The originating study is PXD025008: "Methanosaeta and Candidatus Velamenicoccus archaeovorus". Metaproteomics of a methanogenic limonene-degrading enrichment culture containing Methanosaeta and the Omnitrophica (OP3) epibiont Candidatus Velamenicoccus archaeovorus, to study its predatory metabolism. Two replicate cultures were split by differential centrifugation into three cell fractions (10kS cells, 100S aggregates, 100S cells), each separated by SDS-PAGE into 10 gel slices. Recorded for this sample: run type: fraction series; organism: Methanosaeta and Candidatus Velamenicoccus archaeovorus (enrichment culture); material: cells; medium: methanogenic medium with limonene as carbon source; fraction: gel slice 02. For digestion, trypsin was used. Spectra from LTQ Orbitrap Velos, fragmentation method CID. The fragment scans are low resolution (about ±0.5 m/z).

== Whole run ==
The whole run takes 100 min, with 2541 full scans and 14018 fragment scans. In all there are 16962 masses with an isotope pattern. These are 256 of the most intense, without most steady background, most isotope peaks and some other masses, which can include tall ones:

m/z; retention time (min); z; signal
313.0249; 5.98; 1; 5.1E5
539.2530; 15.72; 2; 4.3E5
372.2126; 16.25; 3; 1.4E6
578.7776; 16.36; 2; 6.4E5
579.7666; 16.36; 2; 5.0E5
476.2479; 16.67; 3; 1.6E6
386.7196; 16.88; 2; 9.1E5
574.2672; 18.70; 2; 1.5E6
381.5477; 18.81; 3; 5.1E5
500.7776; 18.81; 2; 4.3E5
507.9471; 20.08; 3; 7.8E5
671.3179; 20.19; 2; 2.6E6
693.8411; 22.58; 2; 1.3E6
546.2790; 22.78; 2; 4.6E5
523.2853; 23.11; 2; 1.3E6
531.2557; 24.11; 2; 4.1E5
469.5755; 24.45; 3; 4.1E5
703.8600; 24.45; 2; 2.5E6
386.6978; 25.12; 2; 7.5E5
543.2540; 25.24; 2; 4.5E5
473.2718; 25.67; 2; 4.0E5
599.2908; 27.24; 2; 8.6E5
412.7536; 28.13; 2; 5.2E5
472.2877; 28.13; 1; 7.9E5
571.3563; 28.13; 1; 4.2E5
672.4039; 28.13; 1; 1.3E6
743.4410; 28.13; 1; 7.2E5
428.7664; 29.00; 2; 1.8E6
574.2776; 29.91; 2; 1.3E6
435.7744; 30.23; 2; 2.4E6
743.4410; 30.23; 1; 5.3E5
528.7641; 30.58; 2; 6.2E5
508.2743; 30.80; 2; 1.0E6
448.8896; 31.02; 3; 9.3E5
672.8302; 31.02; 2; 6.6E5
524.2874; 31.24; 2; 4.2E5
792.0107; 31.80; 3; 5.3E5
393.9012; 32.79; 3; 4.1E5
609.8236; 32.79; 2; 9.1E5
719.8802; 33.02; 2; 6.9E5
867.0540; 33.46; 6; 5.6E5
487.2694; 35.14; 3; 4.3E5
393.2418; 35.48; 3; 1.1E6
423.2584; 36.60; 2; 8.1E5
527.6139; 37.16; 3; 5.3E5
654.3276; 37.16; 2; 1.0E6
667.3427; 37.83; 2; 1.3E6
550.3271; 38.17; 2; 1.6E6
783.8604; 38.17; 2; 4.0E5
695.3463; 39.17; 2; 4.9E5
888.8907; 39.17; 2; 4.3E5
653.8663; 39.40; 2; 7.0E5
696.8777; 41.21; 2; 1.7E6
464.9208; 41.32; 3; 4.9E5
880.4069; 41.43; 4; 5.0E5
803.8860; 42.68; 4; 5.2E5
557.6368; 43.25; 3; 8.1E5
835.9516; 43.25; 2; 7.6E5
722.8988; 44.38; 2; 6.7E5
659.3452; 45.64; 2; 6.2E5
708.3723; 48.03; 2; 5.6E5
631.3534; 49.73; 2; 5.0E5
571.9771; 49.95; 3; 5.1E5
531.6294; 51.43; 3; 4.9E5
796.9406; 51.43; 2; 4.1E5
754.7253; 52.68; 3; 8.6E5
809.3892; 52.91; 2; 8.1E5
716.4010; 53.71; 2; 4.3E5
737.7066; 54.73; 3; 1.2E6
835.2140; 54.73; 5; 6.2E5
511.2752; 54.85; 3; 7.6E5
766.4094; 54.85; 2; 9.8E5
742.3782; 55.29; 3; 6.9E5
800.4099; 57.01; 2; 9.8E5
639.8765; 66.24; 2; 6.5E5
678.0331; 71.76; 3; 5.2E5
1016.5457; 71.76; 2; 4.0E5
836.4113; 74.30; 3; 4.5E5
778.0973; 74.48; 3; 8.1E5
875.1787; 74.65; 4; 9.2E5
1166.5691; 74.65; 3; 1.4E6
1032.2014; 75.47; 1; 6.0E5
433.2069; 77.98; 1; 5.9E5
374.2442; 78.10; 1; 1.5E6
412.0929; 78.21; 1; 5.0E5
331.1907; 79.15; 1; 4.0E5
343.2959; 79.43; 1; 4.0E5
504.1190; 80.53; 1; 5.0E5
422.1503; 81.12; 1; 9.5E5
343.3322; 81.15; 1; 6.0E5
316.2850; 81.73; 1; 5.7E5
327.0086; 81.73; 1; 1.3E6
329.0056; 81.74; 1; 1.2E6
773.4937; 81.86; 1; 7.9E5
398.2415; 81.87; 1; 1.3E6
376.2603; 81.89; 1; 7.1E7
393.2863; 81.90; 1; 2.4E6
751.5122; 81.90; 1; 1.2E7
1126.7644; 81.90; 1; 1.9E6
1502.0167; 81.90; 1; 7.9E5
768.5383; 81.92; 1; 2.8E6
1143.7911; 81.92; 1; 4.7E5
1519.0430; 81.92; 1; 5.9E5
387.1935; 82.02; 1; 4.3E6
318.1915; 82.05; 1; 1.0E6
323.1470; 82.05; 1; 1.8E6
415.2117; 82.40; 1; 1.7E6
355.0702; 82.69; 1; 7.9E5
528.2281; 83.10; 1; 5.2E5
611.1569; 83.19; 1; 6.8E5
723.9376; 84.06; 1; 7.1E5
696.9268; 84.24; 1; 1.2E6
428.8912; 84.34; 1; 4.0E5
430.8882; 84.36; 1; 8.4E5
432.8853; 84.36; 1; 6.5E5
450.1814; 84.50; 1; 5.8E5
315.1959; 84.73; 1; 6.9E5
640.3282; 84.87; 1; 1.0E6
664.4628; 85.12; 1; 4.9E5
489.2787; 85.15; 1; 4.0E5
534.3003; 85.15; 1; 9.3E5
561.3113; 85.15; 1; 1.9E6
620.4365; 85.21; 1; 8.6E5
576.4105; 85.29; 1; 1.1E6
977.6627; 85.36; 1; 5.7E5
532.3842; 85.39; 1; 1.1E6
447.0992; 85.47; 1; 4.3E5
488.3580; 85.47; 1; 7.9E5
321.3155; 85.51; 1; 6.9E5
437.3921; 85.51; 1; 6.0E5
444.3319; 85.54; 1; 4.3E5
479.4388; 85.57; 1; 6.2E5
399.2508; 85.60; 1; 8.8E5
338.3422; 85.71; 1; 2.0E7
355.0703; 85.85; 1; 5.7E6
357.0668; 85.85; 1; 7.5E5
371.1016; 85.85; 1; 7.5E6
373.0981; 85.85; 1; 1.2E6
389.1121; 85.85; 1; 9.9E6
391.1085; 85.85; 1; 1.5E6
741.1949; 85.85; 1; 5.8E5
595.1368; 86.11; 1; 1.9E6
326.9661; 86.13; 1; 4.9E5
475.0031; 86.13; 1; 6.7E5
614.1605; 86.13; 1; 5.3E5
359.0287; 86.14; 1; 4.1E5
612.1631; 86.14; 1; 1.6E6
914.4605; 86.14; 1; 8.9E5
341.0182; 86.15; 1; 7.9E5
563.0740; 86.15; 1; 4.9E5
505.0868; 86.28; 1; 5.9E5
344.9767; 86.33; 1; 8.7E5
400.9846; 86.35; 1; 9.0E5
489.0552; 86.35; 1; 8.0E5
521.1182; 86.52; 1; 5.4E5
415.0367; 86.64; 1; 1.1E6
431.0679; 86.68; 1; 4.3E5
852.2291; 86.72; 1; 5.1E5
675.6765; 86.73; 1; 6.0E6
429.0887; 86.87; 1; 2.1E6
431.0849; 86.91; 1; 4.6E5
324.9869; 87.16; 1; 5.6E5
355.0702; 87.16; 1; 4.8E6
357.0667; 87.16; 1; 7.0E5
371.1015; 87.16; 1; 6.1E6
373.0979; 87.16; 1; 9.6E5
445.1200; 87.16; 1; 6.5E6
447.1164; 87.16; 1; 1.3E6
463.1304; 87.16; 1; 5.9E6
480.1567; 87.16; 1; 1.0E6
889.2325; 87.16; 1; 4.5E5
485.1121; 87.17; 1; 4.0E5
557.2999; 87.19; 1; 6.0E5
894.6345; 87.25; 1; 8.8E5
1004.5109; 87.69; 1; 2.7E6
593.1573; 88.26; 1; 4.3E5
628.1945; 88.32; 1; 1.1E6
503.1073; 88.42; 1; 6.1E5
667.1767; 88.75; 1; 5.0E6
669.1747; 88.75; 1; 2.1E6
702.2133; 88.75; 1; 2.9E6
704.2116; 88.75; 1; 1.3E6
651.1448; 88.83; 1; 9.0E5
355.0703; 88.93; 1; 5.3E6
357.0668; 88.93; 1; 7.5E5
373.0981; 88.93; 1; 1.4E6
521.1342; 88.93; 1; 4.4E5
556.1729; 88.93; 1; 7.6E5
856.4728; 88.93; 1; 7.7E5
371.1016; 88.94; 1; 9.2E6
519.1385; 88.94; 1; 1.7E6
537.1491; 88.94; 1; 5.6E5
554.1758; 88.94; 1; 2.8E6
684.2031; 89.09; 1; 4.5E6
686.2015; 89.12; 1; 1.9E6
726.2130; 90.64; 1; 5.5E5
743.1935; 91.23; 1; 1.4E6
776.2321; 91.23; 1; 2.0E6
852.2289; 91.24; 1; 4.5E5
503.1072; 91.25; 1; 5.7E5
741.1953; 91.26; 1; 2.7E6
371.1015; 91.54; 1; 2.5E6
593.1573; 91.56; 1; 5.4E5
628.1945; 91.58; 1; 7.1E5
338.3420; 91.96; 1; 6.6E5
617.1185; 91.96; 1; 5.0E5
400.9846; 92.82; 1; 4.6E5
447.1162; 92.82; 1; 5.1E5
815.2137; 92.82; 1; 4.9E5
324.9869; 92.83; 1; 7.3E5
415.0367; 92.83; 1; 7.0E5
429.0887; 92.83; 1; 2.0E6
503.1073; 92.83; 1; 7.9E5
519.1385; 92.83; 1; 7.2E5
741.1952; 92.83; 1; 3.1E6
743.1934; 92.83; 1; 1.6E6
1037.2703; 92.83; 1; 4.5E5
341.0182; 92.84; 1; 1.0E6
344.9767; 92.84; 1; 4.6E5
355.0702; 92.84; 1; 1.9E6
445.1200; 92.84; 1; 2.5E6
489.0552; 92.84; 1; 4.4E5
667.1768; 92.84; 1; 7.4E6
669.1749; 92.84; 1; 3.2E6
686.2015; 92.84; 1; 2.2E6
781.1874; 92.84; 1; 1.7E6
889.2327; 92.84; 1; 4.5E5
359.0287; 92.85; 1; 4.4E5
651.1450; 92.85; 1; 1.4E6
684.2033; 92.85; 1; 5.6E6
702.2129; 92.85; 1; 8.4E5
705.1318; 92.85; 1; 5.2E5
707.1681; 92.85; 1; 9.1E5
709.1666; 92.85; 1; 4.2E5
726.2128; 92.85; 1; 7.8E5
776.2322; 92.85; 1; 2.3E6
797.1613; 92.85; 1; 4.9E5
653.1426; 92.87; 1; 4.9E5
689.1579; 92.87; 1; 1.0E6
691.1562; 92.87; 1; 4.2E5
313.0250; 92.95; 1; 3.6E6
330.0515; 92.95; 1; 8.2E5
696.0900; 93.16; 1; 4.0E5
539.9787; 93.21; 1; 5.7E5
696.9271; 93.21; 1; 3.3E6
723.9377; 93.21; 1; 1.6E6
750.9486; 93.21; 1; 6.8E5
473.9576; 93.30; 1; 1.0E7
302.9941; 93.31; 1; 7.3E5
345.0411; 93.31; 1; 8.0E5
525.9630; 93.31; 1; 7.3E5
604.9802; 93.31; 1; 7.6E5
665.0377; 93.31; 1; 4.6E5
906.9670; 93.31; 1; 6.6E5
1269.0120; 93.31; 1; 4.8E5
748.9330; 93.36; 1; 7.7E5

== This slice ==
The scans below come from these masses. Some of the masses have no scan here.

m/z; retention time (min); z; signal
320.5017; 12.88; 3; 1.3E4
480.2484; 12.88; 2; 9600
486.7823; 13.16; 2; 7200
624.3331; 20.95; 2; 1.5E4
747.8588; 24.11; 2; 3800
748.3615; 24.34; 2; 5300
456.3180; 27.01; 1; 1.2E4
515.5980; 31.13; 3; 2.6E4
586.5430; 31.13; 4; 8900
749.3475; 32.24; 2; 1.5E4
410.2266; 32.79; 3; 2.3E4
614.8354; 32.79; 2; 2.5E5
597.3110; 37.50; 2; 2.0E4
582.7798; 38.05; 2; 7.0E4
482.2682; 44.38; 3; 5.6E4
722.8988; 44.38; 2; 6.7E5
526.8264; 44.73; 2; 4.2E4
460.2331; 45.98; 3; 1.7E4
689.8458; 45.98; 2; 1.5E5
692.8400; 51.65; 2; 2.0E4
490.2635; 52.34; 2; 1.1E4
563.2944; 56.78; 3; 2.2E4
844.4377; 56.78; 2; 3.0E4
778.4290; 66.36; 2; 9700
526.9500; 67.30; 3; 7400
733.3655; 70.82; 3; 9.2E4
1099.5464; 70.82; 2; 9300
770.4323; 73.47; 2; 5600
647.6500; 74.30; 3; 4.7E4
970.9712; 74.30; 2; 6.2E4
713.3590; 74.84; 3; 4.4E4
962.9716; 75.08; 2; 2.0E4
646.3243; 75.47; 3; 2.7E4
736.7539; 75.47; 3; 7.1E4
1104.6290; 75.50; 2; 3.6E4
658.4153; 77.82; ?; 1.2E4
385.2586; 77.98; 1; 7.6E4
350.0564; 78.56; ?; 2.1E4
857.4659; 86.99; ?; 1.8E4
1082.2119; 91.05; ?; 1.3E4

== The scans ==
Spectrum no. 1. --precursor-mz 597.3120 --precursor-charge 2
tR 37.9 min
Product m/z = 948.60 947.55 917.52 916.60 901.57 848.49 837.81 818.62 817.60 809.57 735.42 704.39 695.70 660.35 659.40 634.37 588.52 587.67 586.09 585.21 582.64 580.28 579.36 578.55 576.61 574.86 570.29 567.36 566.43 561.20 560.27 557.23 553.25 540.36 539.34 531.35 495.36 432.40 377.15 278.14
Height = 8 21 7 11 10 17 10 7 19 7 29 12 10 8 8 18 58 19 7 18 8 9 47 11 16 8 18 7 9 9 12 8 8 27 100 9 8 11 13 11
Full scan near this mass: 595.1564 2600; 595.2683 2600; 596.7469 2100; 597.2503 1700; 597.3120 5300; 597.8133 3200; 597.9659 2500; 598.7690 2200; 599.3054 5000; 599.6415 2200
Sequence: FVVLTGEASDR
Match probability: 98%
Peak annotations: 377.15 y(3)+ | 560.27 y(5)-NH3+ or b(5)+ | 588.52 precursor-H2O++ | 634.37 y(6)+ | 735.42 y(7)+ | 817.60 b(8)+ | 818.62 b(8)+ isotope | 848.49 y(8)+ | 947.55 y(9)+ | 948.60 y(9)+ isotope

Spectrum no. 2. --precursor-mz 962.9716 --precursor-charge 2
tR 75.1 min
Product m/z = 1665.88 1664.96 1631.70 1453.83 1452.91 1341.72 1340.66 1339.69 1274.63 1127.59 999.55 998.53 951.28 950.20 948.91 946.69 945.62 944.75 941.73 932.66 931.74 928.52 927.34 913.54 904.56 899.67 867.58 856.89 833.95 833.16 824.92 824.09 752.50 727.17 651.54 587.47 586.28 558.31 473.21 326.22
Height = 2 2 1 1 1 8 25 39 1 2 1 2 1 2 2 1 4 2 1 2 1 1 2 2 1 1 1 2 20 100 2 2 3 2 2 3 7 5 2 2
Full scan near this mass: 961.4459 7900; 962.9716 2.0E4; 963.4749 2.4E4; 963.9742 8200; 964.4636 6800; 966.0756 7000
Sequence: FLPDIPDEMDTPFIFK
Match probability: 99%
Peak annotations: 473.21 b(4)+ | 558.31 a(5)+ | 586.28 b(5)+ | 587.47 b(5)+ isotope | 651.54 y(5)+ | 727.17 y(12)++ | 752.50 y(6)+ | 824.09 y(14)-H2O++ | 833.16 y(14)++ | 867.58 y(7)+ | 927.34 b(8)+ | 928.52 b(8)+ isotope | 1127.59 y(9)+ | 1274.63 b(11)+ | 1339.69 y(11)+ | 1340.66 y(11)+ isotope | 1664.96 y(14)+ | 1665.88 y(14)+ isotope

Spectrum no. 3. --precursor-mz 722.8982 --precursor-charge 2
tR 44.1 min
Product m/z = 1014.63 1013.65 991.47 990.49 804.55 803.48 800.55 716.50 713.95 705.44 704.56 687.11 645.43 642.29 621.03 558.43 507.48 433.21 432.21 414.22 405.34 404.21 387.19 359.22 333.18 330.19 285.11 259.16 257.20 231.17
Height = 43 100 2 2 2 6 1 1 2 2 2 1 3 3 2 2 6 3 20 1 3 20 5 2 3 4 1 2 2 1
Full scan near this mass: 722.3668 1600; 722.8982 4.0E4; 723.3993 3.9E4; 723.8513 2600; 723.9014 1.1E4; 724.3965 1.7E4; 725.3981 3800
Sequence: FGAGVPISASGNIVR
Match probability: 99%
Peak annotations: 333.18 b(4)+ | 387.19 y(3)+ | 404.21 a(5)+ | 432.21 b(5)+ | 433.21 b(5)+ isotope | 507.48 y(10)++ | 642.29 b(7)+ | 645.43 y(6)+ | 713.95 precursor-H2O++ | 803.48 y(8)+ | 804.55 y(8)+ isotope | 1013.65 y(10)+ | 1014.63 y(10)+ isotope

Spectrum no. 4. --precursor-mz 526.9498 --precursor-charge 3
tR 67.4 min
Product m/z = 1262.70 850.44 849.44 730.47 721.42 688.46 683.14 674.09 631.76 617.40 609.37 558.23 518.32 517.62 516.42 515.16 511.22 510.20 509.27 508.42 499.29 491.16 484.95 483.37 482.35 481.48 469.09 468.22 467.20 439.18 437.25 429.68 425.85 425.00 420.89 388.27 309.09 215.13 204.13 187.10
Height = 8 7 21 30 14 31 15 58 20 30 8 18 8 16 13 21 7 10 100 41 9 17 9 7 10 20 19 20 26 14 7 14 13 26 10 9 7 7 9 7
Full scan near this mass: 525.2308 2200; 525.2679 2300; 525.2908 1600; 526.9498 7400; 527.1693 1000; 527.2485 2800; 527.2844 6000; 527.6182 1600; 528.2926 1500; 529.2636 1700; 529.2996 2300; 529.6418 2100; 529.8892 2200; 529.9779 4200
Sequence: TLEDVYQLTQAIGK
Match probability: 99%
Peak annotations: 204.13 y(2)+ | 215.13 b(2)+ | 309.09 y(6)++ | 388.27 y(4)+ | 420.89 y(8)-H2O++ | 429.68 y(8)++ | 499.29 y(5)-NH3+ | 516.42 y(5)+ | 558.23 b(5)+ | 609.37 y(11)-H2O++ | 617.40 y(6)+ | 631.76 b(11)++ | 674.09 y(12)-H2O++ | 683.14 y(12)++ | 688.46 b(12)++ | 721.42 b(6)+ | 730.47 y(7)+ | 849.44 b(7)+ | 850.44 b(7)+ isotope | 1262.70 b(11)+

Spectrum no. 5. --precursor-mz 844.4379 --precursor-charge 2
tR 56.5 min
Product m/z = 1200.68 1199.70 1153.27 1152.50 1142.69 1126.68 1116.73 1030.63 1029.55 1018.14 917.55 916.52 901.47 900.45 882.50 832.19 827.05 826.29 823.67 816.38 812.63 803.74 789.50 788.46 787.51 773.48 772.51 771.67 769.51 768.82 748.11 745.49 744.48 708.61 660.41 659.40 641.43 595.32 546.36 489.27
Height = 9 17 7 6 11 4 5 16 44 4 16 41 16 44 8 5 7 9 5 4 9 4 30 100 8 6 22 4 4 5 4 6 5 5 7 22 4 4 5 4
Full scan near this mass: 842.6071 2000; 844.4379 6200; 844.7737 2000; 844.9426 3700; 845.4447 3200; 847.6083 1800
Sequence: M[Oxidation]LDLGILQPESQTAR
Match probability: 90%
Peak annotations: 489.27 b(4)+ | 546.36 b(5)+ | 641.43 b(6)-H2O+ | 659.40 b(6)+ | 660.41 b(6)+ isotope | 744.48 a(7)+ | 772.51 b(7)+ | 773.48 b(7)+ isotope | 788.46 y(7)+ | 789.50 y(7)+ isotope | 882.50 b(8)-H2O+ | 900.45 b(8)+ | 901.47 b(8)+ isotope | 916.52 y(8)+ | 917.55 y(8)+ isotope | 1029.55 y(9)+ | 1030.63 y(9)+ isotope | 1126.68 b(10)+ | 1142.69 y(10)+ | 1199.70 y(11)+ | 1200.68 y(11)+ isotope

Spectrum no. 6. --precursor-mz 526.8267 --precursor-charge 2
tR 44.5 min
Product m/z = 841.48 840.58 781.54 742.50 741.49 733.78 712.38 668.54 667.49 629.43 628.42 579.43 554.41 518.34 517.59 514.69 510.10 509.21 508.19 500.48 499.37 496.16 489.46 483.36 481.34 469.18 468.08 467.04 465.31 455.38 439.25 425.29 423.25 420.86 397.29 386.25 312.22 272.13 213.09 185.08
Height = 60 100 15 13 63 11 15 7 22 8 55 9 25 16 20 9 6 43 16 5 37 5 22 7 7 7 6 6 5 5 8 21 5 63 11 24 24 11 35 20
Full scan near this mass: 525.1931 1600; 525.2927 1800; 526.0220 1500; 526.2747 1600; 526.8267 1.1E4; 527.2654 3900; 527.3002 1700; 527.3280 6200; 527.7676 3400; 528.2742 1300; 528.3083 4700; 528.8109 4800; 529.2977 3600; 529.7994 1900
Sequence: LVVIEINPR
Match probability: 99%
Peak annotations: 213.09 b(2)+ | 272.13 y(2)+ | 312.22 b(3)+ | 386.25 y(3)+ | 420.86 y(7)++ | 425.29 b(4)+ | 481.34 y(4)-H2O+ | 499.37 y(4)+ | 500.48 y(4)+ isotope | 554.41 b(5)+ | 628.42 y(5)+ | 629.43 y(5)+ isotope | 667.49 b(6)+ | 668.54 b(6)+ isotope | 741.49 y(6)+ | 742.50 y(6)+ isotope | 781.54 b(7)+ | 840.58 y(7)+ | 841.48 y(7)+ isotope

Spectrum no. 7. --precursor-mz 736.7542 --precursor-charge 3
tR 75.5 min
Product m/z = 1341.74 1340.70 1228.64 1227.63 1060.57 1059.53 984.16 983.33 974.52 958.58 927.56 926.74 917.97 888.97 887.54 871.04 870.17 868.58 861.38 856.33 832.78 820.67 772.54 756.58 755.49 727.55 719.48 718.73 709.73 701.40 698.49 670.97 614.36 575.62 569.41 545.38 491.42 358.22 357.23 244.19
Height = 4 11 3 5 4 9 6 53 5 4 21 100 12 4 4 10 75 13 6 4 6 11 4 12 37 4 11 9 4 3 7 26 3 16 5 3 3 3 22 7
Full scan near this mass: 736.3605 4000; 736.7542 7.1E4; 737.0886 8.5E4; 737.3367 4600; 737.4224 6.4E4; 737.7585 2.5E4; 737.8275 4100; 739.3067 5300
Sequence: SSSGLLNLDATPAIIGEVLLPK
Match probability: 99%
Peak annotations: 244.19 y(2)+ | 357.23 y(3)+ | 358.22 y(3)+ isotope | 491.42 y(9)++ | 545.38 b(6)+ | 569.41 y(5)+ | 575.62 y(11)++ | 614.36 b(13)++ | 670.97 b(14)++ | 698.49 y(6)+ | 718.73 y(14)++ or b(15)-H2O++ | 727.55 b(15)++ | 755.49 y(7)+ | 756.58 y(7)+ isotope | 772.54 b(8)+ | 820.67 b(17)++ | 832.78 y(16)++ | 868.58 y(8)+ | 870.17 b(18)++ | 887.54 b(9)+ | 888.97 y(17)++ | 917.97 b(19)-H2O++ or b(19)-NH3++ | 926.74 b(19)++ | 958.58 b(10)+ | 983.33 b(20)++ | 1059.53 b(11)+ | 1060.57 b(11)+ isotope | 1227.63 b(13)+ | 1228.64 b(13)+ isotope | 1340.70 b(14)+ | 1341.74 b(14)+ isotope

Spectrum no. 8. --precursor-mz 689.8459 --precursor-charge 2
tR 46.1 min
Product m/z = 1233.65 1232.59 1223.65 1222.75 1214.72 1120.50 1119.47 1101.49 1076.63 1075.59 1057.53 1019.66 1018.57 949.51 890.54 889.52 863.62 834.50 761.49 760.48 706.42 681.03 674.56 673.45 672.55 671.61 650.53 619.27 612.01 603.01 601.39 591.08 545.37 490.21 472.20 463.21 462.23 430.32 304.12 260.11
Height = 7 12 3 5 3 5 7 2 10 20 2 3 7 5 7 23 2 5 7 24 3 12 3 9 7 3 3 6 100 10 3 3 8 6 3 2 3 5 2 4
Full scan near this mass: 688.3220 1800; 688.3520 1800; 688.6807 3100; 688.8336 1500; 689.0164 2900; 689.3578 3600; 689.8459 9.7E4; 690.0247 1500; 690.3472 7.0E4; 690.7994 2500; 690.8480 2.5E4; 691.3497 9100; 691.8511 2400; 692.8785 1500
Sequence: GVFGEESQDGLIK
Match probability: 99%
Peak annotations: 260.11 y(2)+ | 304.12 b(3)+ | 430.32 y(4)+ | 462.23 a(5)+ | 472.20 b(5)-H2O+ | 490.21 b(5)+ | 545.37 y(5)+ | 601.39 b(6)-H2O+ | 603.01 y(11)-H2O++ | 612.01 y(11)++ | 619.27 b(6)+ | 673.45 y(6)+ | 674.56 y(6)+ isotope | 681.03 precursor-H2O++ | 706.42 b(7)+ | 760.48 y(7)+ | 761.49 y(7)+ isotope | 834.50 b(8)+ | 889.52 y(8)+ | 890.54 y(8)+ isotope | 949.51 b(9)+ | 1018.57 y(9)+ | 1019.66 y(9)+ isotope | 1057.53 y(10)-H2O+ | 1075.59 y(10)+ | 1076.63 y(10)+ isotope | 1101.49 b(11)-H2O+ | 1119.47 b(11)+ | 1120.50 b(11)+ isotope | 1214.72 b(12)-H2O+ | 1222.75 y(11)+ | 1223.65 y(11)+ isotope | 1232.59 b(12)+ | 1233.65 b(12)+ isotope

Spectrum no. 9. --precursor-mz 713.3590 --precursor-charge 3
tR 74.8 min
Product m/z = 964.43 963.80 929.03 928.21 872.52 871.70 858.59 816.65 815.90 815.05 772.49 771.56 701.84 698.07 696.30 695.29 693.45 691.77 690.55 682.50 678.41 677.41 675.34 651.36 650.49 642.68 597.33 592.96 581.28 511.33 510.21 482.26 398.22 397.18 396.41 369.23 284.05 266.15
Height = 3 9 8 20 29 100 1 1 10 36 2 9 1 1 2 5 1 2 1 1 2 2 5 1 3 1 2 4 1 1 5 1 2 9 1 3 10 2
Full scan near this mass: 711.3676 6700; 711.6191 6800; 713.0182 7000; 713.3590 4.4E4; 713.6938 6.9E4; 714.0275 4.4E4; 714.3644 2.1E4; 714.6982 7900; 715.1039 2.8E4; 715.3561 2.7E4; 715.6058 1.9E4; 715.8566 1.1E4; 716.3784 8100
Sequence: DPAIISEIDGFVEFSENKK
Match probability: 90%
Peak annotations: 284.05 b(3)+ | 369.23 a(4)+ | 397.18 b(4)+ | 398.22 b(4)+ isotope | 510.21 b(5)+ | 511.33 b(5)+ isotope | 592.96 y(10)++ | 650.49 y(11)++ | 675.34 y(18)+++ | 771.56 y(13)++ | 815.05 y(14)++ | 871.70 y(15)++ | 928.21 y(16)++ | 963.80 y(17)++

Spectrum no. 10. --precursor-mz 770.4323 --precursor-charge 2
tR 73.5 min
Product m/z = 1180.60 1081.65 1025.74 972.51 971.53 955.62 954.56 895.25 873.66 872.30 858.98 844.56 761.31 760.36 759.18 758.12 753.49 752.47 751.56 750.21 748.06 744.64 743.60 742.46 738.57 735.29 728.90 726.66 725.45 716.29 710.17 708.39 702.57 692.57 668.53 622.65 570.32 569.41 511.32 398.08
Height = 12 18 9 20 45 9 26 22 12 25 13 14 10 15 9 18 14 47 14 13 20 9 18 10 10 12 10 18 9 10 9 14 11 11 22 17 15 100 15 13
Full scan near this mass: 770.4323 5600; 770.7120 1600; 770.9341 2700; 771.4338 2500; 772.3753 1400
Sequence: IMDVGENLVPALLR
Match probability: 90%
Peak annotations: 569.41 y(5)+ | 570.32 y(5)+ isotope | 668.53 y(6)+ | 872.30 b(8)+ | 954.56 b(9)-NH3+ | 955.62 b(9)-NH3+ isotope | 971.53 b(9)+ | 972.51 b(9)+ isotope | 1081.65 y(10)+ | 1180.60 y(11)+

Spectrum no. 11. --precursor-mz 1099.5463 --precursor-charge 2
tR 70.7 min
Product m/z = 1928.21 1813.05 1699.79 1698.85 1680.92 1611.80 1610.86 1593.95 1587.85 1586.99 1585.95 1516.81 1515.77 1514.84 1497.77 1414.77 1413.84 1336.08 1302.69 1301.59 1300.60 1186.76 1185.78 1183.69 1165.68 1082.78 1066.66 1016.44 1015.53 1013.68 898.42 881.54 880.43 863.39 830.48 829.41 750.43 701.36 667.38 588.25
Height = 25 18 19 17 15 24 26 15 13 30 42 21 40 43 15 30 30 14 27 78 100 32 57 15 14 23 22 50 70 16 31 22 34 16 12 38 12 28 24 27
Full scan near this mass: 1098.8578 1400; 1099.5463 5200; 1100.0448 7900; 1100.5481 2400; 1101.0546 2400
Sequence: GAEQNLATIDGLWQLSDNPR
Match probability: 99%
Peak annotations: 588.25 y(5)+ | 667.38 b(7)-NH3+ | 701.36 y(6)+ | 829.41 y(7)+ | 830.48 y(7)+ isotope | 880.43 b(9)-H2O+ | 898.42 b(9)+ | 1013.68 b(10)+ | 1015.53 y(8)+ | 1016.44 y(8)+ isotope | 1165.68 b(12)-H2O+ | 1183.69 b(12)+ | 1185.78 y(10)+ | 1186.76 y(10)+ isotope | 1300.60 y(11)+ | 1301.59 y(11)+ isotope | 1413.84 y(12)+ | 1414.77 y(12)+ isotope | 1497.77 b(14)+ | 1514.84 y(13)+ | 1515.77 y(13)+ isotope | 1585.95 y(14)+ | 1586.99 y(14)+ isotope | 1593.95 b(15)-NH3+ | 1610.86 b(15)+ | 1611.80 b(15)+ isotope | 1680.92 b(16)-NH3+ or y(15)-H2O+ | 1698.85 y(15)+ | 1699.79 y(15)+ isotope | 1813.05 y(16)+ or b(17)+

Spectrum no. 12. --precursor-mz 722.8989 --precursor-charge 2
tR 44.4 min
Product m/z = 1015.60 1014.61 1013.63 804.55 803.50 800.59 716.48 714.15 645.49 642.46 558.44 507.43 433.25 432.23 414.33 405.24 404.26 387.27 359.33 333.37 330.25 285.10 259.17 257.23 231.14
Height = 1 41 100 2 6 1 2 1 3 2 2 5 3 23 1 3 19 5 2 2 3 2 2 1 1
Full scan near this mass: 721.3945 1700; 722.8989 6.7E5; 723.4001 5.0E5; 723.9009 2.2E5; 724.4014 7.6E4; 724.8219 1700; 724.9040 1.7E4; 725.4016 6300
The same precursor as scan 3 and at about the same time. Shared peaks include scan 3's b(4)+, b(5)+, b(7)+, y(3)+, y(6)+, y(8)+, y(10)+ and y(10)++.
Sequence: FGAGVPISASGNIVR
Match probability: 99%
Peak annotations: 333.37 b(4)+ | 387.27 y(3)+ | 404.26 a(5)+ | 414.33 b(5)-H2O+ | 432.23 b(5)+ | 433.25 b(5)+ isotope | 507.43 y(10)++ | 558.44 y(5)+ | 642.46 b(7)+ | 645.49 y(6)+ | 800.59 b(9)+ | 803.50 y(8)+ | 804.55 y(8)+ isotope | 1013.63 y(10)+ | 1014.61 y(10)+ isotope

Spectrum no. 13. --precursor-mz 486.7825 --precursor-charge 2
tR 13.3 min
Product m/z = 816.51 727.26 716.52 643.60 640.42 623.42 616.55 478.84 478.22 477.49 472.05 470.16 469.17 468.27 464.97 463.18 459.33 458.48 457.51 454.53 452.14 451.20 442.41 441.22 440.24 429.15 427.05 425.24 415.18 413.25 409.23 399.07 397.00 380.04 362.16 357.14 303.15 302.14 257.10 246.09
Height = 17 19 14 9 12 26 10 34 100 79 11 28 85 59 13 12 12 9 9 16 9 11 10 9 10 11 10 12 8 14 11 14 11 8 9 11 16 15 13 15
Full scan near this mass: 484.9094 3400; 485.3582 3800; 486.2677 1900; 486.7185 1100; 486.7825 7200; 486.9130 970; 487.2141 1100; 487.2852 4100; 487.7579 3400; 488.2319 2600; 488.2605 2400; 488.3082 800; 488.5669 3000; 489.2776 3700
Sequence: RISPSVTGR
Match probability: 90%
Peak annotations: 357.14 b(3)+ | 478.22 precursor-H2O++ | 616.55 y(6)+ | 623.42 b(6)-NH3+ | 640.42 b(6)+ | 816.51 y(8)+

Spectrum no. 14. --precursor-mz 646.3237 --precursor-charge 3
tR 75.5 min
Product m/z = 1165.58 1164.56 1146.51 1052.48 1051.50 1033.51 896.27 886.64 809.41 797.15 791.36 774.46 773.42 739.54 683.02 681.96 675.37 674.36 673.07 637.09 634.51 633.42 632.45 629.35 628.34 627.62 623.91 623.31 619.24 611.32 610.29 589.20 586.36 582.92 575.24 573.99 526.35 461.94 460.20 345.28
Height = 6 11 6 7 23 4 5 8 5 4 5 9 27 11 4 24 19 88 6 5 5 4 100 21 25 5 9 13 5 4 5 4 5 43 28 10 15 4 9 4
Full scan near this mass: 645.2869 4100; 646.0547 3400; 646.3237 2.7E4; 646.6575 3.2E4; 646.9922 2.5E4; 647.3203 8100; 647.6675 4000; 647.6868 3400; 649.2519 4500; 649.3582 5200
Sequence: ESVFM[Oxidation]QALELVVDDPTK
Match probability: 99%
Peak annotations: 345.28 y(3)+ | 460.20 y(4)+ | 461.94 b(8)++ | 526.35 b(9)++ | 573.99 b(10)-H2O++ | 575.24 y(5)+ | 582.92 b(10)++ | 610.29 b(5)+ | 623.31 b(11)-H2O++ | 632.45 b(11)++ | 673.07 b(12)-H2O++ | 674.36 y(6)+ | 675.37 y(6)+ isotope | 681.96 b(12)++ | 739.54 b(13)++ | 773.42 y(7)+ | 774.46 y(7)+ isotope | 791.36 b(7)-H2O+ | 797.15 b(14)++ | 809.41 b(7)+ | 886.64 y(8)+ | 1033.51 b(9)-H2O+ | 1051.50 b(9)+ | 1052.48 b(9)+ isotope | 1146.51 b(10)-H2O+ | 1164.56 b(10)+ | 1165.58 b(10)+ isotope

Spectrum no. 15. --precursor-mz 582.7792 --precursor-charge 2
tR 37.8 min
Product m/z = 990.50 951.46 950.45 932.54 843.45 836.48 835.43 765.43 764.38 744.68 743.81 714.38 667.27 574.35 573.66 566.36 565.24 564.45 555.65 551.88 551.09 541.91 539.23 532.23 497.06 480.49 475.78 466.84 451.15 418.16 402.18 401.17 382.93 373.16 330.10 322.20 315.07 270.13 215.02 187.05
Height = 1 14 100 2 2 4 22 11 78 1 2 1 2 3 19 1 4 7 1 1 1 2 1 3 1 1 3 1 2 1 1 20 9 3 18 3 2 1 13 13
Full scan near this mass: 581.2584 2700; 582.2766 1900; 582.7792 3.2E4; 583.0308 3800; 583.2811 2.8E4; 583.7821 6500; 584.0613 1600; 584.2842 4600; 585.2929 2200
Sequence: TLDAPTDEFR
Match probability: 99%
Peak annotations: 187.05 a(2)+ | 215.02 b(2)+ | 322.20 y(2)+ | 330.10 b(3)+ | 373.16 a(4)+ | 382.93 y(6)++ | 401.17 b(4)+ | 402.18 b(4)+ isotope | 451.15 y(3)+ | 475.78 y(8)++ | 532.23 y(9)++ | 573.66 precursor-H2O++ | 764.38 y(6)+ | 765.43 y(6)+ isotope | 835.43 y(7)+ | 836.48 y(7)+ isotope | 950.45 y(8)+ | 951.46 y(8)+ isotope

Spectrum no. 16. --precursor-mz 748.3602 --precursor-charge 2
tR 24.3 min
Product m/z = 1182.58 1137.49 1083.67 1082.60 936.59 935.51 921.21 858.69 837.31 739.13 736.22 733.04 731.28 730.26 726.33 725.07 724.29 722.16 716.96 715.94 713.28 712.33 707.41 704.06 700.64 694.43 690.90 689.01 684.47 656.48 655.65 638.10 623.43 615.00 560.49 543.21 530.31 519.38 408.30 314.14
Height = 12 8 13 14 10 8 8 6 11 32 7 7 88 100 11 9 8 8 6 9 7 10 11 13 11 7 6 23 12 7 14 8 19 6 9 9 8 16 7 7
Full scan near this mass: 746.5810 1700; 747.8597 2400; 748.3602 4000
Sequence: NAQVM[Oxidation]YNQGNALR at M+1
Match probability: 98%
Peak annotations: 314.14 b(3)+ | 530.31 y(5)+ | 543.21 b(5)-NH3+ | 560.49 b(5)+ | 655.65 y(11)++ | 690.90 y(12)++ | 739.13 precursor-H2O++ | 837.31 b(7)+ | 935.51 y(8)+ | 1082.60 y(9)+

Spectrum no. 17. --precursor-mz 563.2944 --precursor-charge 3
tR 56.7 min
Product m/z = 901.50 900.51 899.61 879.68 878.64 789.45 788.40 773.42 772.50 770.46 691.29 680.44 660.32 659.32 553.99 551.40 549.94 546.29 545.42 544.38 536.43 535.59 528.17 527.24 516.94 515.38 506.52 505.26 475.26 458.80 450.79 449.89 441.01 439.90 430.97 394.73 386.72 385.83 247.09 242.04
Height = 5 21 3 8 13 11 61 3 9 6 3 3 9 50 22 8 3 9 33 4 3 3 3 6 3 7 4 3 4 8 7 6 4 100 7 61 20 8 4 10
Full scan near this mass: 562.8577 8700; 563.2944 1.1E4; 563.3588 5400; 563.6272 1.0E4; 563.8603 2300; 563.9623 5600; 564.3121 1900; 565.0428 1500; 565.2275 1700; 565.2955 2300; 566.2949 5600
The same neutral mass as scan 5, at another charge and at about the same time. Shared peaks include scan 5's b(6)+, b(7)+, b(8)+ and y(7)+.
Sequence: M[Oxidation]LDLGILQPESQTAR
Match probability: 99%
Peak annotations: 385.83 y(7)-H2O++ | 386.72 b(7)++ | 394.73 y(7)++ | 449.89 y(8)-H2O++ | 450.79 b(8)++ | 458.80 y(8)++ | 475.26 y(4)+ | 515.38 y(9)++ | 544.38 y(5)-H2O+ | 659.32 b(6)+ | 660.32 b(6)+ isotope | 691.29 y(6)+ | 772.50 b(7)+ | 773.42 b(7)+ isotope | 788.40 y(7)+ | 789.45 y(7)+ isotope | 900.51 b(8)+ | 901.50 b(8)+ isotope

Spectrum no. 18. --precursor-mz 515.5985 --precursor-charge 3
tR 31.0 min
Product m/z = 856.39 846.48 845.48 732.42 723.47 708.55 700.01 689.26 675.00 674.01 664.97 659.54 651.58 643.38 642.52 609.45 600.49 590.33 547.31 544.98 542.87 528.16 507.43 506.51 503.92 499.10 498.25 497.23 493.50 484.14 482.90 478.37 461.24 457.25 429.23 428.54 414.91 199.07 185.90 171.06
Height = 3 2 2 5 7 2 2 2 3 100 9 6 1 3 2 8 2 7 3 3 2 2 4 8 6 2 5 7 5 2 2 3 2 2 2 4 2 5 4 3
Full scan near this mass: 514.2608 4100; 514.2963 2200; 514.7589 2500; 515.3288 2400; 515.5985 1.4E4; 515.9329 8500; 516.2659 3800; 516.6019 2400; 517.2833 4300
Sequence: VVEEAKEAVEEANK
Match probability: 99%
Peak annotations: 171.06 a(2)+ | 199.07 b(2)+ | 461.24 y(4)+ | 478.37 b(9)++ | 544.98 y(10)++ | 590.33 y(5)+ | 609.45 y(11)++ | 664.97 y(12)-H2O++ | 674.01 y(12)++ | 689.26 y(6)+ | 700.01 b(13)++ | 723.47 y(13)++ | 856.39 b(8)+

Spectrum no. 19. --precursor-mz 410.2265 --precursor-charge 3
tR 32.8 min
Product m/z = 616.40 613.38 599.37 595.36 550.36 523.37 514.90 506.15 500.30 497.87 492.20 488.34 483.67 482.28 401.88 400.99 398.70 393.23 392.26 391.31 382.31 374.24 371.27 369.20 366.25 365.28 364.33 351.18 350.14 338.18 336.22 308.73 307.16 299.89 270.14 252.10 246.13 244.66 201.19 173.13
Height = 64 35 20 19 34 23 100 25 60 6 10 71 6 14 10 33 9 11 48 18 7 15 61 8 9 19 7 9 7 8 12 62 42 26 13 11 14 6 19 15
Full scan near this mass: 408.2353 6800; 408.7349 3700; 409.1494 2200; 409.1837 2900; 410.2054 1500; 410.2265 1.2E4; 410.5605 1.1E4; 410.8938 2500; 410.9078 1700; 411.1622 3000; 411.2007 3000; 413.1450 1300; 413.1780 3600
Sequence: TVGELIQNQAR
Match probability: 99%
Peak annotations: 173.13 a(2)+ | 201.19 b(2)+ | 244.66 y(4)++ | 246.13 y(2)+ | 307.16 b(6)++ | 308.73 y(5)++ | 365.28 y(6)++ | 369.20 b(4)-H2O+ | 371.27 b(7)++ | 374.24 y(3)+ | 482.28 b(5)-H2O+ | 488.34 y(4)+ | 492.20 b(9)++ | 500.30 b(5)+ | 514.90 y(9)++ | 595.36 b(6)-H2O+ | 613.38 b(6)+ | 616.40 y(5)+

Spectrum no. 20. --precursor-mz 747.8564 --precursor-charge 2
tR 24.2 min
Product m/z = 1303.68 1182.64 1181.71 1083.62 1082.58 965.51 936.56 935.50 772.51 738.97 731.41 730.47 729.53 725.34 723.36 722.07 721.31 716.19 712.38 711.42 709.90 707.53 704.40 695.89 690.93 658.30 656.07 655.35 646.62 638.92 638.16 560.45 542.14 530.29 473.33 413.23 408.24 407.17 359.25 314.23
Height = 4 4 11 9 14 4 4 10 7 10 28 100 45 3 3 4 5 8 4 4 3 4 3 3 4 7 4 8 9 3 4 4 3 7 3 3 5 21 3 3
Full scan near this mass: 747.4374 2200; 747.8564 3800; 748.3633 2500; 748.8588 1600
Sequence: NAQVM[Oxidation]YNQGNALR
Match probability: 99%
Peak annotations: 314.23 b(3)+ | 359.25 y(3)+ | 413.23 b(4)+ | 473.33 y(4)+ | 530.29 y(5)+ | 560.45 b(5)+ | 655.35 y(11)++ | 658.30 y(6)+ | 690.93 y(12)++ | 723.36 b(6)+ | 738.97 precursor-H2O++ | 772.51 y(7)+ | 935.50 y(8)+ | 936.56 y(8)+ isotope | 965.51 b(8)+ | 1082.58 y(9)+ | 1083.62 y(9)+ isotope | 1181.71 y(10)+ | 1182.64 y(10)+ isotope | 1303.68 b(12)-NH3+

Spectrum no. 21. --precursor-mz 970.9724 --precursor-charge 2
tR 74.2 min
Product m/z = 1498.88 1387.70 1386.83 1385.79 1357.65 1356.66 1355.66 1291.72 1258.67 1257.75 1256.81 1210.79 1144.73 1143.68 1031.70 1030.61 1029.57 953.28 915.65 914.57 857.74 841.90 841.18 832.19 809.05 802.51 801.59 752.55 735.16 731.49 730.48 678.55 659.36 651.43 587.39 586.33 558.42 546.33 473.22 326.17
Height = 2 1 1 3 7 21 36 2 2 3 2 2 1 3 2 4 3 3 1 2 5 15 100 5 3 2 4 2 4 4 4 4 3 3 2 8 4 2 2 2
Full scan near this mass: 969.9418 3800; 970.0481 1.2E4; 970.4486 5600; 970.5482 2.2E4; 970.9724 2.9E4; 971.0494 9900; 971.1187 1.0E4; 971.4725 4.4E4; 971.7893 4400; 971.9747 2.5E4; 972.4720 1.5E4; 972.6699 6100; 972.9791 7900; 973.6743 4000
Against scan 2, this peptide measures about 16.00 Da heavier. Recurring here: that scan's b(4)+, b(5)+, y(5)+ and y(6)+. Moved by the same mass, divided by the ion's charge: that scan's y(9)+ to 1143.68, y(11)+ to 1355.66, y(12)++ to 735.16, y(14)++ to 841.18.
Sequence: FLPDIPDEM[Oxidation]DTPFIFK
Match probability: 99%
Peak annotations: 473.22 b(4)+ | 558.42 a(5)+ | 586.33 b(5)+ | 587.39 b(5)+ isotope | 651.43 y(5)+ | 678.55 y(11)++ | 735.16 y(12)++ | 752.55 y(6)+ | 841.18 y(14)++ | 1143.68 y(9)+ | 1144.73 y(9)+ isotope | 1355.66 y(11)+ | 1356.66 y(11)+ isotope

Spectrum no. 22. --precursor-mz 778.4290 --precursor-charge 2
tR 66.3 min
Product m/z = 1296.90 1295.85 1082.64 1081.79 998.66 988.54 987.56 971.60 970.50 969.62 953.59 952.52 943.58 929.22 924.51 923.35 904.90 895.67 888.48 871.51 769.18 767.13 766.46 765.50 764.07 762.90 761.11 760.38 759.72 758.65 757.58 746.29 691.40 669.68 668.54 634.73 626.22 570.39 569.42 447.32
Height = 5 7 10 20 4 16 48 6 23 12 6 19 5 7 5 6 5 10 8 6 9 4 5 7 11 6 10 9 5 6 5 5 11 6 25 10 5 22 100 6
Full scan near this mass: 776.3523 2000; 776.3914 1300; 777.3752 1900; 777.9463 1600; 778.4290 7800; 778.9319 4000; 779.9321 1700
Relative to scan 10, this peptide measures about 15.99 Da heavier. Shared peaks include scan 10's y(5)+, y(6)+ and y(10)+. Moved by the same mass: scan 10's b(8)+ to 888.48, b(9)+ to 987.56.
Sequence: IM[Oxidation]DVGENLVPALLR
Match probability: 90%
Peak annotations: 447.32 a(4)+ | 569.42 y(5)+ | 570.39 y(5)+ isotope | 668.54 y(6)+ | 669.68 y(6)+ isotope | 871.51 b(8)-NH3+ | 888.48 b(8)+ | 895.67 y(8)+ | 969.62 b(9)-H2O+ | 970.50 b(9)-NH3+ | 971.60 b(9)-NH3+ isotope | 987.56 b(9)+ | 988.54 b(9)+ isotope | 1081.79 y(10)+ | 1082.64 y(10)+ isotope | 1295.85 y(12)+ | 1296.90 y(12)+ isotope

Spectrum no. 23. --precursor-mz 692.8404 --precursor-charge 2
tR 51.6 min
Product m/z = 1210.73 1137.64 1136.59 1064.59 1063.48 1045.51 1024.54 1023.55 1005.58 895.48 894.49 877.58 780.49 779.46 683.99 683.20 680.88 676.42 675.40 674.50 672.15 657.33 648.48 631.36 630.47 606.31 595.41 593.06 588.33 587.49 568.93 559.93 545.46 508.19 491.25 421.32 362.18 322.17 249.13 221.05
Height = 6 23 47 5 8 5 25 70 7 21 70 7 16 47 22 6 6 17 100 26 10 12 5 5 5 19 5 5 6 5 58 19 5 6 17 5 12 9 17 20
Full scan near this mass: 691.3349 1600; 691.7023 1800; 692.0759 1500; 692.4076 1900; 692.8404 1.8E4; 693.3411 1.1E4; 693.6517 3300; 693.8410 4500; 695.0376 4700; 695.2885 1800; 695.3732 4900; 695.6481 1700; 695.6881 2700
Sequence: TFIEDSPSSVFR
Match probability: 99%
Peak annotations: 221.05 a(2)+ | 249.13 b(2)+ | 322.17 y(2)+ | 362.18 b(3)+ | 421.32 y(3)+ | 491.25 b(4)+ | 508.19 y(4)+ | 559.93 y(10)-H2O++ | 568.93 y(10)++ | 588.33 b(5)-H2O+ | 595.41 y(5)+ | 606.31 b(5)+ | 675.40 y(6)-NH3+ or b(6)-H2O+ | 683.99 precursor-H2O++ | 779.46 y(7)+ | 780.49 y(7)+ isotope | 894.49 y(8)+ | 895.48 y(8)+ isotope | 1005.58 y(9)-H2O+ | 1023.55 y(9)+ | 1024.54 y(9)+ isotope | 1045.51 b(10)-H2O+ | 1063.48 b(10)+ | 1064.59 b(10)+ isotope | 1136.59 y(10)+ | 1137.64 y(10)+ isotope | 1210.73 b(11)+

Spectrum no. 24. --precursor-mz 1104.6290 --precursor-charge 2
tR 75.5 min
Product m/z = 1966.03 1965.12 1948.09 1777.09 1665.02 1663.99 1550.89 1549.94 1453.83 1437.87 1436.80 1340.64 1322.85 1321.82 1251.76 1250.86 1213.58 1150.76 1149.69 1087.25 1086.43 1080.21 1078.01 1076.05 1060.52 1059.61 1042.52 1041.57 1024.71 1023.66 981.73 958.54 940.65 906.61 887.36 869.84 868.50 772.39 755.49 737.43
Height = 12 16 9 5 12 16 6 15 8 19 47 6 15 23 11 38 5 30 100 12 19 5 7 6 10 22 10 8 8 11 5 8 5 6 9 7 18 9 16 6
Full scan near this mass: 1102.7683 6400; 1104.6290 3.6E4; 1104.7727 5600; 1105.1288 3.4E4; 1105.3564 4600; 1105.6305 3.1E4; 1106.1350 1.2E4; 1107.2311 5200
The same neutral mass as scan 7, in a different charge state and at about the same time. Recurring here: scan 7's b(8)+, b(9)+, b(10)+, b(11)+, b(14)+, y(7)+ and y(8)+.
Sequence: SSSGLLNLDATPAIIGEVLLPK
Match probability: 99%
Peak annotations: 737.43 y(7)-H2O+ | 755.49 y(7)+ | 772.39 b(8)+ | 868.50 y(8)+ | 887.36 b(9)+ | 940.65 b(10)-H2O+ | 958.54 b(10)+ | 981.73 y(9)+ | 1041.57 b(11)-H2O+ | 1042.52 b(11)-NH3+ | 1059.61 b(11)+ | 1060.52 b(11)+ isotope | 1149.69 y(11)+ | 1150.76 y(11)+ isotope | 1250.86 y(12)+ | 1251.76 y(12)+ isotope | 1321.82 y(13)+ | 1322.85 y(13)+ isotope | 1340.64 b(14)+ | 1436.80 y(14)+ | 1437.87 y(14)+ isotope | 1453.83 b(15)+ | 1549.94 y(15)+ | 1550.89 y(15)+ isotope | 1663.99 y(16)+ | 1665.02 y(16)+ isotope | 1777.09 y(17)+ | 1948.09 b(20)-NH3+ | 1965.12 b(20)+ | 1966.03 b(20)+ isotope

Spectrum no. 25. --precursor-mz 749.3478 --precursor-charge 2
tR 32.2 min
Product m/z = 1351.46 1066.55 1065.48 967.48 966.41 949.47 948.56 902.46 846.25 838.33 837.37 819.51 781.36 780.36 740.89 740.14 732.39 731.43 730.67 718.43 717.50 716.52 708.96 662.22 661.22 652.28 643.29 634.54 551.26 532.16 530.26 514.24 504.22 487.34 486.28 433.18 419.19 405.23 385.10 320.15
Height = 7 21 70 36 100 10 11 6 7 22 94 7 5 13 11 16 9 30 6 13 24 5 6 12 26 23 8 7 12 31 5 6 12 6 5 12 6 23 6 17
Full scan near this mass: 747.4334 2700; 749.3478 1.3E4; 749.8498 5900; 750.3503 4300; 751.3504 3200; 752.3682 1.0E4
Sequence: FGDIVEGQTM[Oxidation]QEK
Match probability: 99%
Peak annotations: 320.15 b(3)+ | 405.23 a(4)+ | 419.19 y(7)++ | 433.18 b(4)+ | 504.22 a(5)+ | 514.24 b(5)-H2O+ | 532.16 b(5)+ | 551.26 y(4)+ | 643.29 b(6)-H2O+ | 652.28 y(5)+ | 661.22 b(6)+ | 662.22 b(6)+ isotope | 740.14 precursor-H2O++ | 780.36 y(6)+ | 781.36 y(6)+ isotope | 837.37 y(7)+ | 838.33 y(7)+ isotope | 846.25 b(8)+ | 966.41 y(8)+ | 967.48 y(8)+ isotope | 1065.48 y(9)+ | 1066.55 y(9)+ isotope | 1351.46 b(12)+

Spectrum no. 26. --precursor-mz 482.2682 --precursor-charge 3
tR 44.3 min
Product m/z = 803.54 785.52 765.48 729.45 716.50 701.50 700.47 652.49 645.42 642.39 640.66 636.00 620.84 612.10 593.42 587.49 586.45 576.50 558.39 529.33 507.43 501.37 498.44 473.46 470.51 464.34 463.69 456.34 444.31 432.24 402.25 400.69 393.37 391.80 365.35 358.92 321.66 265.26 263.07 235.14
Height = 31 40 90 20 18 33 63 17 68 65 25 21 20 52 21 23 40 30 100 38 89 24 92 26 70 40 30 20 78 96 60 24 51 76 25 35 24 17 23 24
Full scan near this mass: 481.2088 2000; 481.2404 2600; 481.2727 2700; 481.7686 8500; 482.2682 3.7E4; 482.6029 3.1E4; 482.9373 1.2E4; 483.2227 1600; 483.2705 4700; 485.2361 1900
The same neutral mass as scan 12, at another charge and at about the same time. Shared peaks include scan 12's b(5)+, b(7)+, y(5)+, y(6)+, y(8)+ and y(10)++.
Sequence: FGAGVPISASGNIVR
Match probability: 99%
Peak annotations: 265.26 b(6)++ | 321.66 b(7)++ | 358.92 y(7)++ | 365.35 b(8)++ | 391.80 b(9)-H2O++ | 400.69 b(9)++ | 402.25 y(8)++ | 432.24 b(5)+ | 444.31 b(10)++ | 501.37 y(4)+ | 507.43 y(10)++ | 529.33 b(6)+ | 558.39 y(5)+ | 576.50 y(12)-H2O++ | 586.45 b(13)++ | 620.84 y(13)++ | 636.00 b(14)++ | 642.39 b(7)+ | 645.42 y(6)+ | 716.50 y(7)+ | 729.45 b(8)+ | 803.54 y(8)+

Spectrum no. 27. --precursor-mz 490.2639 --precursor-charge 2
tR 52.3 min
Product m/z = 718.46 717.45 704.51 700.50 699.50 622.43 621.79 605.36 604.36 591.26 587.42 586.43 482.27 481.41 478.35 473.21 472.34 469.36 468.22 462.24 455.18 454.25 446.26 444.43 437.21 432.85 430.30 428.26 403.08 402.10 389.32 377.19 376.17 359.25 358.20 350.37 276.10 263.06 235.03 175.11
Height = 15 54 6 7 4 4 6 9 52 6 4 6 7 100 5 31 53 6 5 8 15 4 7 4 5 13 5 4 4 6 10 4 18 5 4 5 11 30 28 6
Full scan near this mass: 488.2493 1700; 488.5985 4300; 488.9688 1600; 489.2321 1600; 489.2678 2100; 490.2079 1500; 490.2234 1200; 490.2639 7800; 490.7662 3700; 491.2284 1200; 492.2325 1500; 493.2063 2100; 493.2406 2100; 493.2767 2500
Sequence: DFLNTLTR
Match probability: 95%
Peak annotations: 175.11 y(1)+ | 235.03 a(2)+ | 263.06 b(2)+ | 276.10 y(2)+ | 358.20 b(3)-H2O+ | 376.17 b(3)+ | 377.19 b(3)+ isotope | 389.32 y(3)+ | 432.85 y(7)++ | 462.24 a(4)+ | 481.41 precursor-H2O++ | 591.26 b(5)+ | 604.36 y(5)+ | 605.36 y(5)+ isotope | 699.50 y(6)-H2O+ | 717.45 y(6)+ | 718.46 y(6)+ isotope

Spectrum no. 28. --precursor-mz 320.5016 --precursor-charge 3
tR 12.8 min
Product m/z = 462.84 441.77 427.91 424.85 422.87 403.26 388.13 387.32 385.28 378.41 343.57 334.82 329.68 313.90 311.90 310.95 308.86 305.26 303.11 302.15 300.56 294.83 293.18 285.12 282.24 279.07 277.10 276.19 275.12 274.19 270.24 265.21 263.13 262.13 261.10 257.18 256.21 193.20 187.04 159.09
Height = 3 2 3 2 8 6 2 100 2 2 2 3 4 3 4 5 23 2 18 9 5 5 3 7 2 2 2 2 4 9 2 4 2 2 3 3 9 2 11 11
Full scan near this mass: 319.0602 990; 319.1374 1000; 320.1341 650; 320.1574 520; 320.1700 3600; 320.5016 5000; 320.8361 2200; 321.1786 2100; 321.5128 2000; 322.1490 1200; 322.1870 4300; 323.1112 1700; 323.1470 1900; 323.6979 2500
Sequence: DADRVEVR
Match probability: 85%
Peak annotations: 159.09 a(2)+ | 187.04 b(2)+ | 256.21 y(2)-H2O+ | 274.19 y(2)+ | 302.15 b(3)+ | 387.32 y(6)++ | 403.26 y(3)+

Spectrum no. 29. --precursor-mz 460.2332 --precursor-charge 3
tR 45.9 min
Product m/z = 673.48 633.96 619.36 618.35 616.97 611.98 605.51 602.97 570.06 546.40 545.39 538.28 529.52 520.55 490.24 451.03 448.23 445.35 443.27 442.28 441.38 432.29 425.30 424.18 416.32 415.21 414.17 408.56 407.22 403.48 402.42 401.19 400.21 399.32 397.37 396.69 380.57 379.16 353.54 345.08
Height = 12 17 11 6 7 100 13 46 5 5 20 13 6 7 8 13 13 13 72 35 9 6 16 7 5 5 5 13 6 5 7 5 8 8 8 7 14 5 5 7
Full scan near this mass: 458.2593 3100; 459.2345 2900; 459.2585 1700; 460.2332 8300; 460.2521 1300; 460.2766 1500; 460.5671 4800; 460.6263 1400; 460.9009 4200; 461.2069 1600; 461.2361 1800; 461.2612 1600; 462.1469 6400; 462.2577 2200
Same neutral mass as scan 8, in a different charge state and at about the same time. Shared peaks include scan 8's b(5)+, b(6)+, y(5)+, y(6)+ and y(11)++.
Sequence: GVFGEESQDGLIK
Match probability: 99%
Peak annotations: 445.35 y(8)++ | 490.24 b(5)+ | 538.28 y(10)++ | 545.39 y(5)+ | 546.40 y(5)+ isotope | 602.97 y(11)-H2O++ | 611.98 y(11)++ | 619.36 b(6)+ | 673.48 y(6)+

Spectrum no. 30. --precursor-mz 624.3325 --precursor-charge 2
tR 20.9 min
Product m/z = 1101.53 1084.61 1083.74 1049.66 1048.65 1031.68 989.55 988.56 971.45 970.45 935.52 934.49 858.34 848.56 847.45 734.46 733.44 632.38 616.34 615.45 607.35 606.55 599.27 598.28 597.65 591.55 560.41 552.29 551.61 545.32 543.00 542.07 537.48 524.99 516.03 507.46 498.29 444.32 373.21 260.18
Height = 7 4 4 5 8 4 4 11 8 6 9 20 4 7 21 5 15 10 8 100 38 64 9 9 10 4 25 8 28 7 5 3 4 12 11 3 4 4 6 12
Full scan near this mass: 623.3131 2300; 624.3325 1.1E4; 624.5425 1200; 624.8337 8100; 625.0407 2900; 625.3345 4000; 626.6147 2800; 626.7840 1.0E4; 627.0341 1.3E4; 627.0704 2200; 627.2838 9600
Sequence: GAANSNTSTAILK
Match probability: 99%
Peak annotations: 260.18 y(2)+ | 444.32 y(4)+ | 498.29 b(6)-NH3+ | 524.99 y(10)++ | 545.32 y(5)+ | 560.41 y(11)++ | 598.28 b(7)-H2O+ | 615.45 precursor-H2O++ | 632.38 y(6)+ | 733.44 y(7)+ | 734.46 y(7)+ isotope | 847.45 y(8)+ | 848.56 y(8)+ isotope | 858.34 b(10)-NH3+ | 934.49 y(9)+ | 935.52 y(9)+ isotope | 970.45 b(11)-H2O+ | 971.45 b(11)-NH3+ | 988.56 b(11)+ | 989.55 b(11)+ isotope | 1048.65 y(10)+ | 1049.66 y(10)+ isotope

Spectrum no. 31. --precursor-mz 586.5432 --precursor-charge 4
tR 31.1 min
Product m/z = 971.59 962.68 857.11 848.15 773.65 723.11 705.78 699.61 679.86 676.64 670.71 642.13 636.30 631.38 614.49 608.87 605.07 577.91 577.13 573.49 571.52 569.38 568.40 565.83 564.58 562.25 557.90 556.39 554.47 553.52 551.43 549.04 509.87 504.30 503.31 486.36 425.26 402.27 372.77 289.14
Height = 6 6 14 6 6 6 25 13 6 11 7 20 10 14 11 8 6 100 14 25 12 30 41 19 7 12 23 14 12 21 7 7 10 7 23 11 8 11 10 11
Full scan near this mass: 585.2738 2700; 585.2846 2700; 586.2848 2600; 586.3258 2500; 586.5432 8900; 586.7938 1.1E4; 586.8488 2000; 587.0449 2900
Sequence: DNSSEKHTGVDKLDSVQTIGGR
Match probability: 90%
Peak annotations: 289.14 y(3)+ | 402.27 y(4)+ | 486.36 y(5)-NH3+ | 503.31 y(5)+ | 504.30 y(5)+ isotope | 509.87 b(14)+++ | 614.49 b(17)+++ or y(6)-NH3+ | 631.38 y(6)+ | 676.64 y(19)+++ | 723.11 y(14)++ | 773.65 y(15)++ | 848.15 b(16)-H2O++ | 857.11 b(16)++ | 971.59 b(18)++

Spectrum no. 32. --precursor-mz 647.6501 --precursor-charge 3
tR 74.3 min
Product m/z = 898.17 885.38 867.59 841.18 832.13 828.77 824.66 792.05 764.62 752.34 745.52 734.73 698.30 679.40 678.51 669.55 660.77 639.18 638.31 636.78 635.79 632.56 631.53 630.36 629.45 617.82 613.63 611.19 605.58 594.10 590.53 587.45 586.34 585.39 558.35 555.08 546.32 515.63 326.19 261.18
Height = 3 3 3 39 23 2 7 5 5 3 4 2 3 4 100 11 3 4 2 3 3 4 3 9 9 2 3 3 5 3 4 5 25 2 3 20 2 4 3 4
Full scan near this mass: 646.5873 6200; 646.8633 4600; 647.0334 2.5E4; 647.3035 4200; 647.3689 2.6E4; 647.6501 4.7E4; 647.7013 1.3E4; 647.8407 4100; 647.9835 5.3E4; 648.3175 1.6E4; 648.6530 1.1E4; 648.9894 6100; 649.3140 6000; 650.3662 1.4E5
The same neutral mass as scan 21, at another charge and at about the same time. Recurring here: scan 21's b(5)+, y(6)+, y(11)++ and y(14)++.
Sequence: FLPDIPDEM[Oxidation]DTPFIFK
Match probability: 99%
Peak annotations: 261.18 b(2)+ | 586.34 b(5)+ | 587.45 b(5)+ isotope | 629.45 y(10)++ | 669.55 y(11)-H2O++ | 678.51 y(11)++ | 752.34 y(6)+ | 832.13 y(14)-H2O++ | 841.18 y(14)++ | 867.59 y(7)+

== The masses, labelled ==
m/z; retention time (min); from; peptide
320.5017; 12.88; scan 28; DADRVEVR
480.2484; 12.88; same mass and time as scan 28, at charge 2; DADRVEVR
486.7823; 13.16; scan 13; RISPSVTGR
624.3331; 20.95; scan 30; GAANSNTSTAILK
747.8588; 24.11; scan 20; NAQVM[Oxidation]YNQGNALR
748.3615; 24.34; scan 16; NAQVM[Oxidation]YNQGNALR at M+1
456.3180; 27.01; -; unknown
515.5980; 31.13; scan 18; VVEEAKEAVEEANK
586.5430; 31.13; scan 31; DNSSEKHTGVDKLDSVQTIGGR
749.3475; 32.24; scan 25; FGDIVEGQTM[Oxidation]QEK
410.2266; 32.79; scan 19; TVGELIQNQAR
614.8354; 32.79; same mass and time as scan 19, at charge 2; TVGELIQNQAR
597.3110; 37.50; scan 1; FVVLTGEASDR
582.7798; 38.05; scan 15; TLDAPTDEFR
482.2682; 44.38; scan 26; FGAGVPISASGNIVR
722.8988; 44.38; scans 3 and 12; FGAGVPISASGNIVR
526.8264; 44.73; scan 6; LVVIEINPR
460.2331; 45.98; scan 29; GVFGEESQDGLIK
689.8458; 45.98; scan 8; GVFGEESQDGLIK
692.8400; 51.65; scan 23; TFIEDSPSSVFR
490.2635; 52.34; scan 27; DFLNTLTR
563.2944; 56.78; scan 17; M[Oxidation]LDLGILQPESQTAR
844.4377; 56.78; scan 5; M[Oxidation]LDLGILQPESQTAR
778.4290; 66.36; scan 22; IM[Oxidation]DVGENLVPALLR
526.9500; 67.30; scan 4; TLEDVYQLTQAIGK
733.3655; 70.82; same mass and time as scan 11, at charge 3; GAEQNLATIDGLWQLSDNPR
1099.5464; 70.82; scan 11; GAEQNLATIDGLWQLSDNPR
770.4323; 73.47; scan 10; IMDVGENLVPALLR
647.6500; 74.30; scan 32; FLPDIPDEM[Oxidation]DTPFIFK
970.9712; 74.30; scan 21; FLPDIPDEM[Oxidation]DTPFIFK
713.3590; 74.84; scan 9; DPAIISEIDGFVEFSENKK
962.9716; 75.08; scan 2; FLPDIPDEMDTPFIFK
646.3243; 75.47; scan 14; ESVFM[Oxidation]QALELVVDDPTK
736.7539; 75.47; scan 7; SSSGLLNLDATPAIIGEVLLPK
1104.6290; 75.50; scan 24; SSSGLLNLDATPAIIGEVLLPK
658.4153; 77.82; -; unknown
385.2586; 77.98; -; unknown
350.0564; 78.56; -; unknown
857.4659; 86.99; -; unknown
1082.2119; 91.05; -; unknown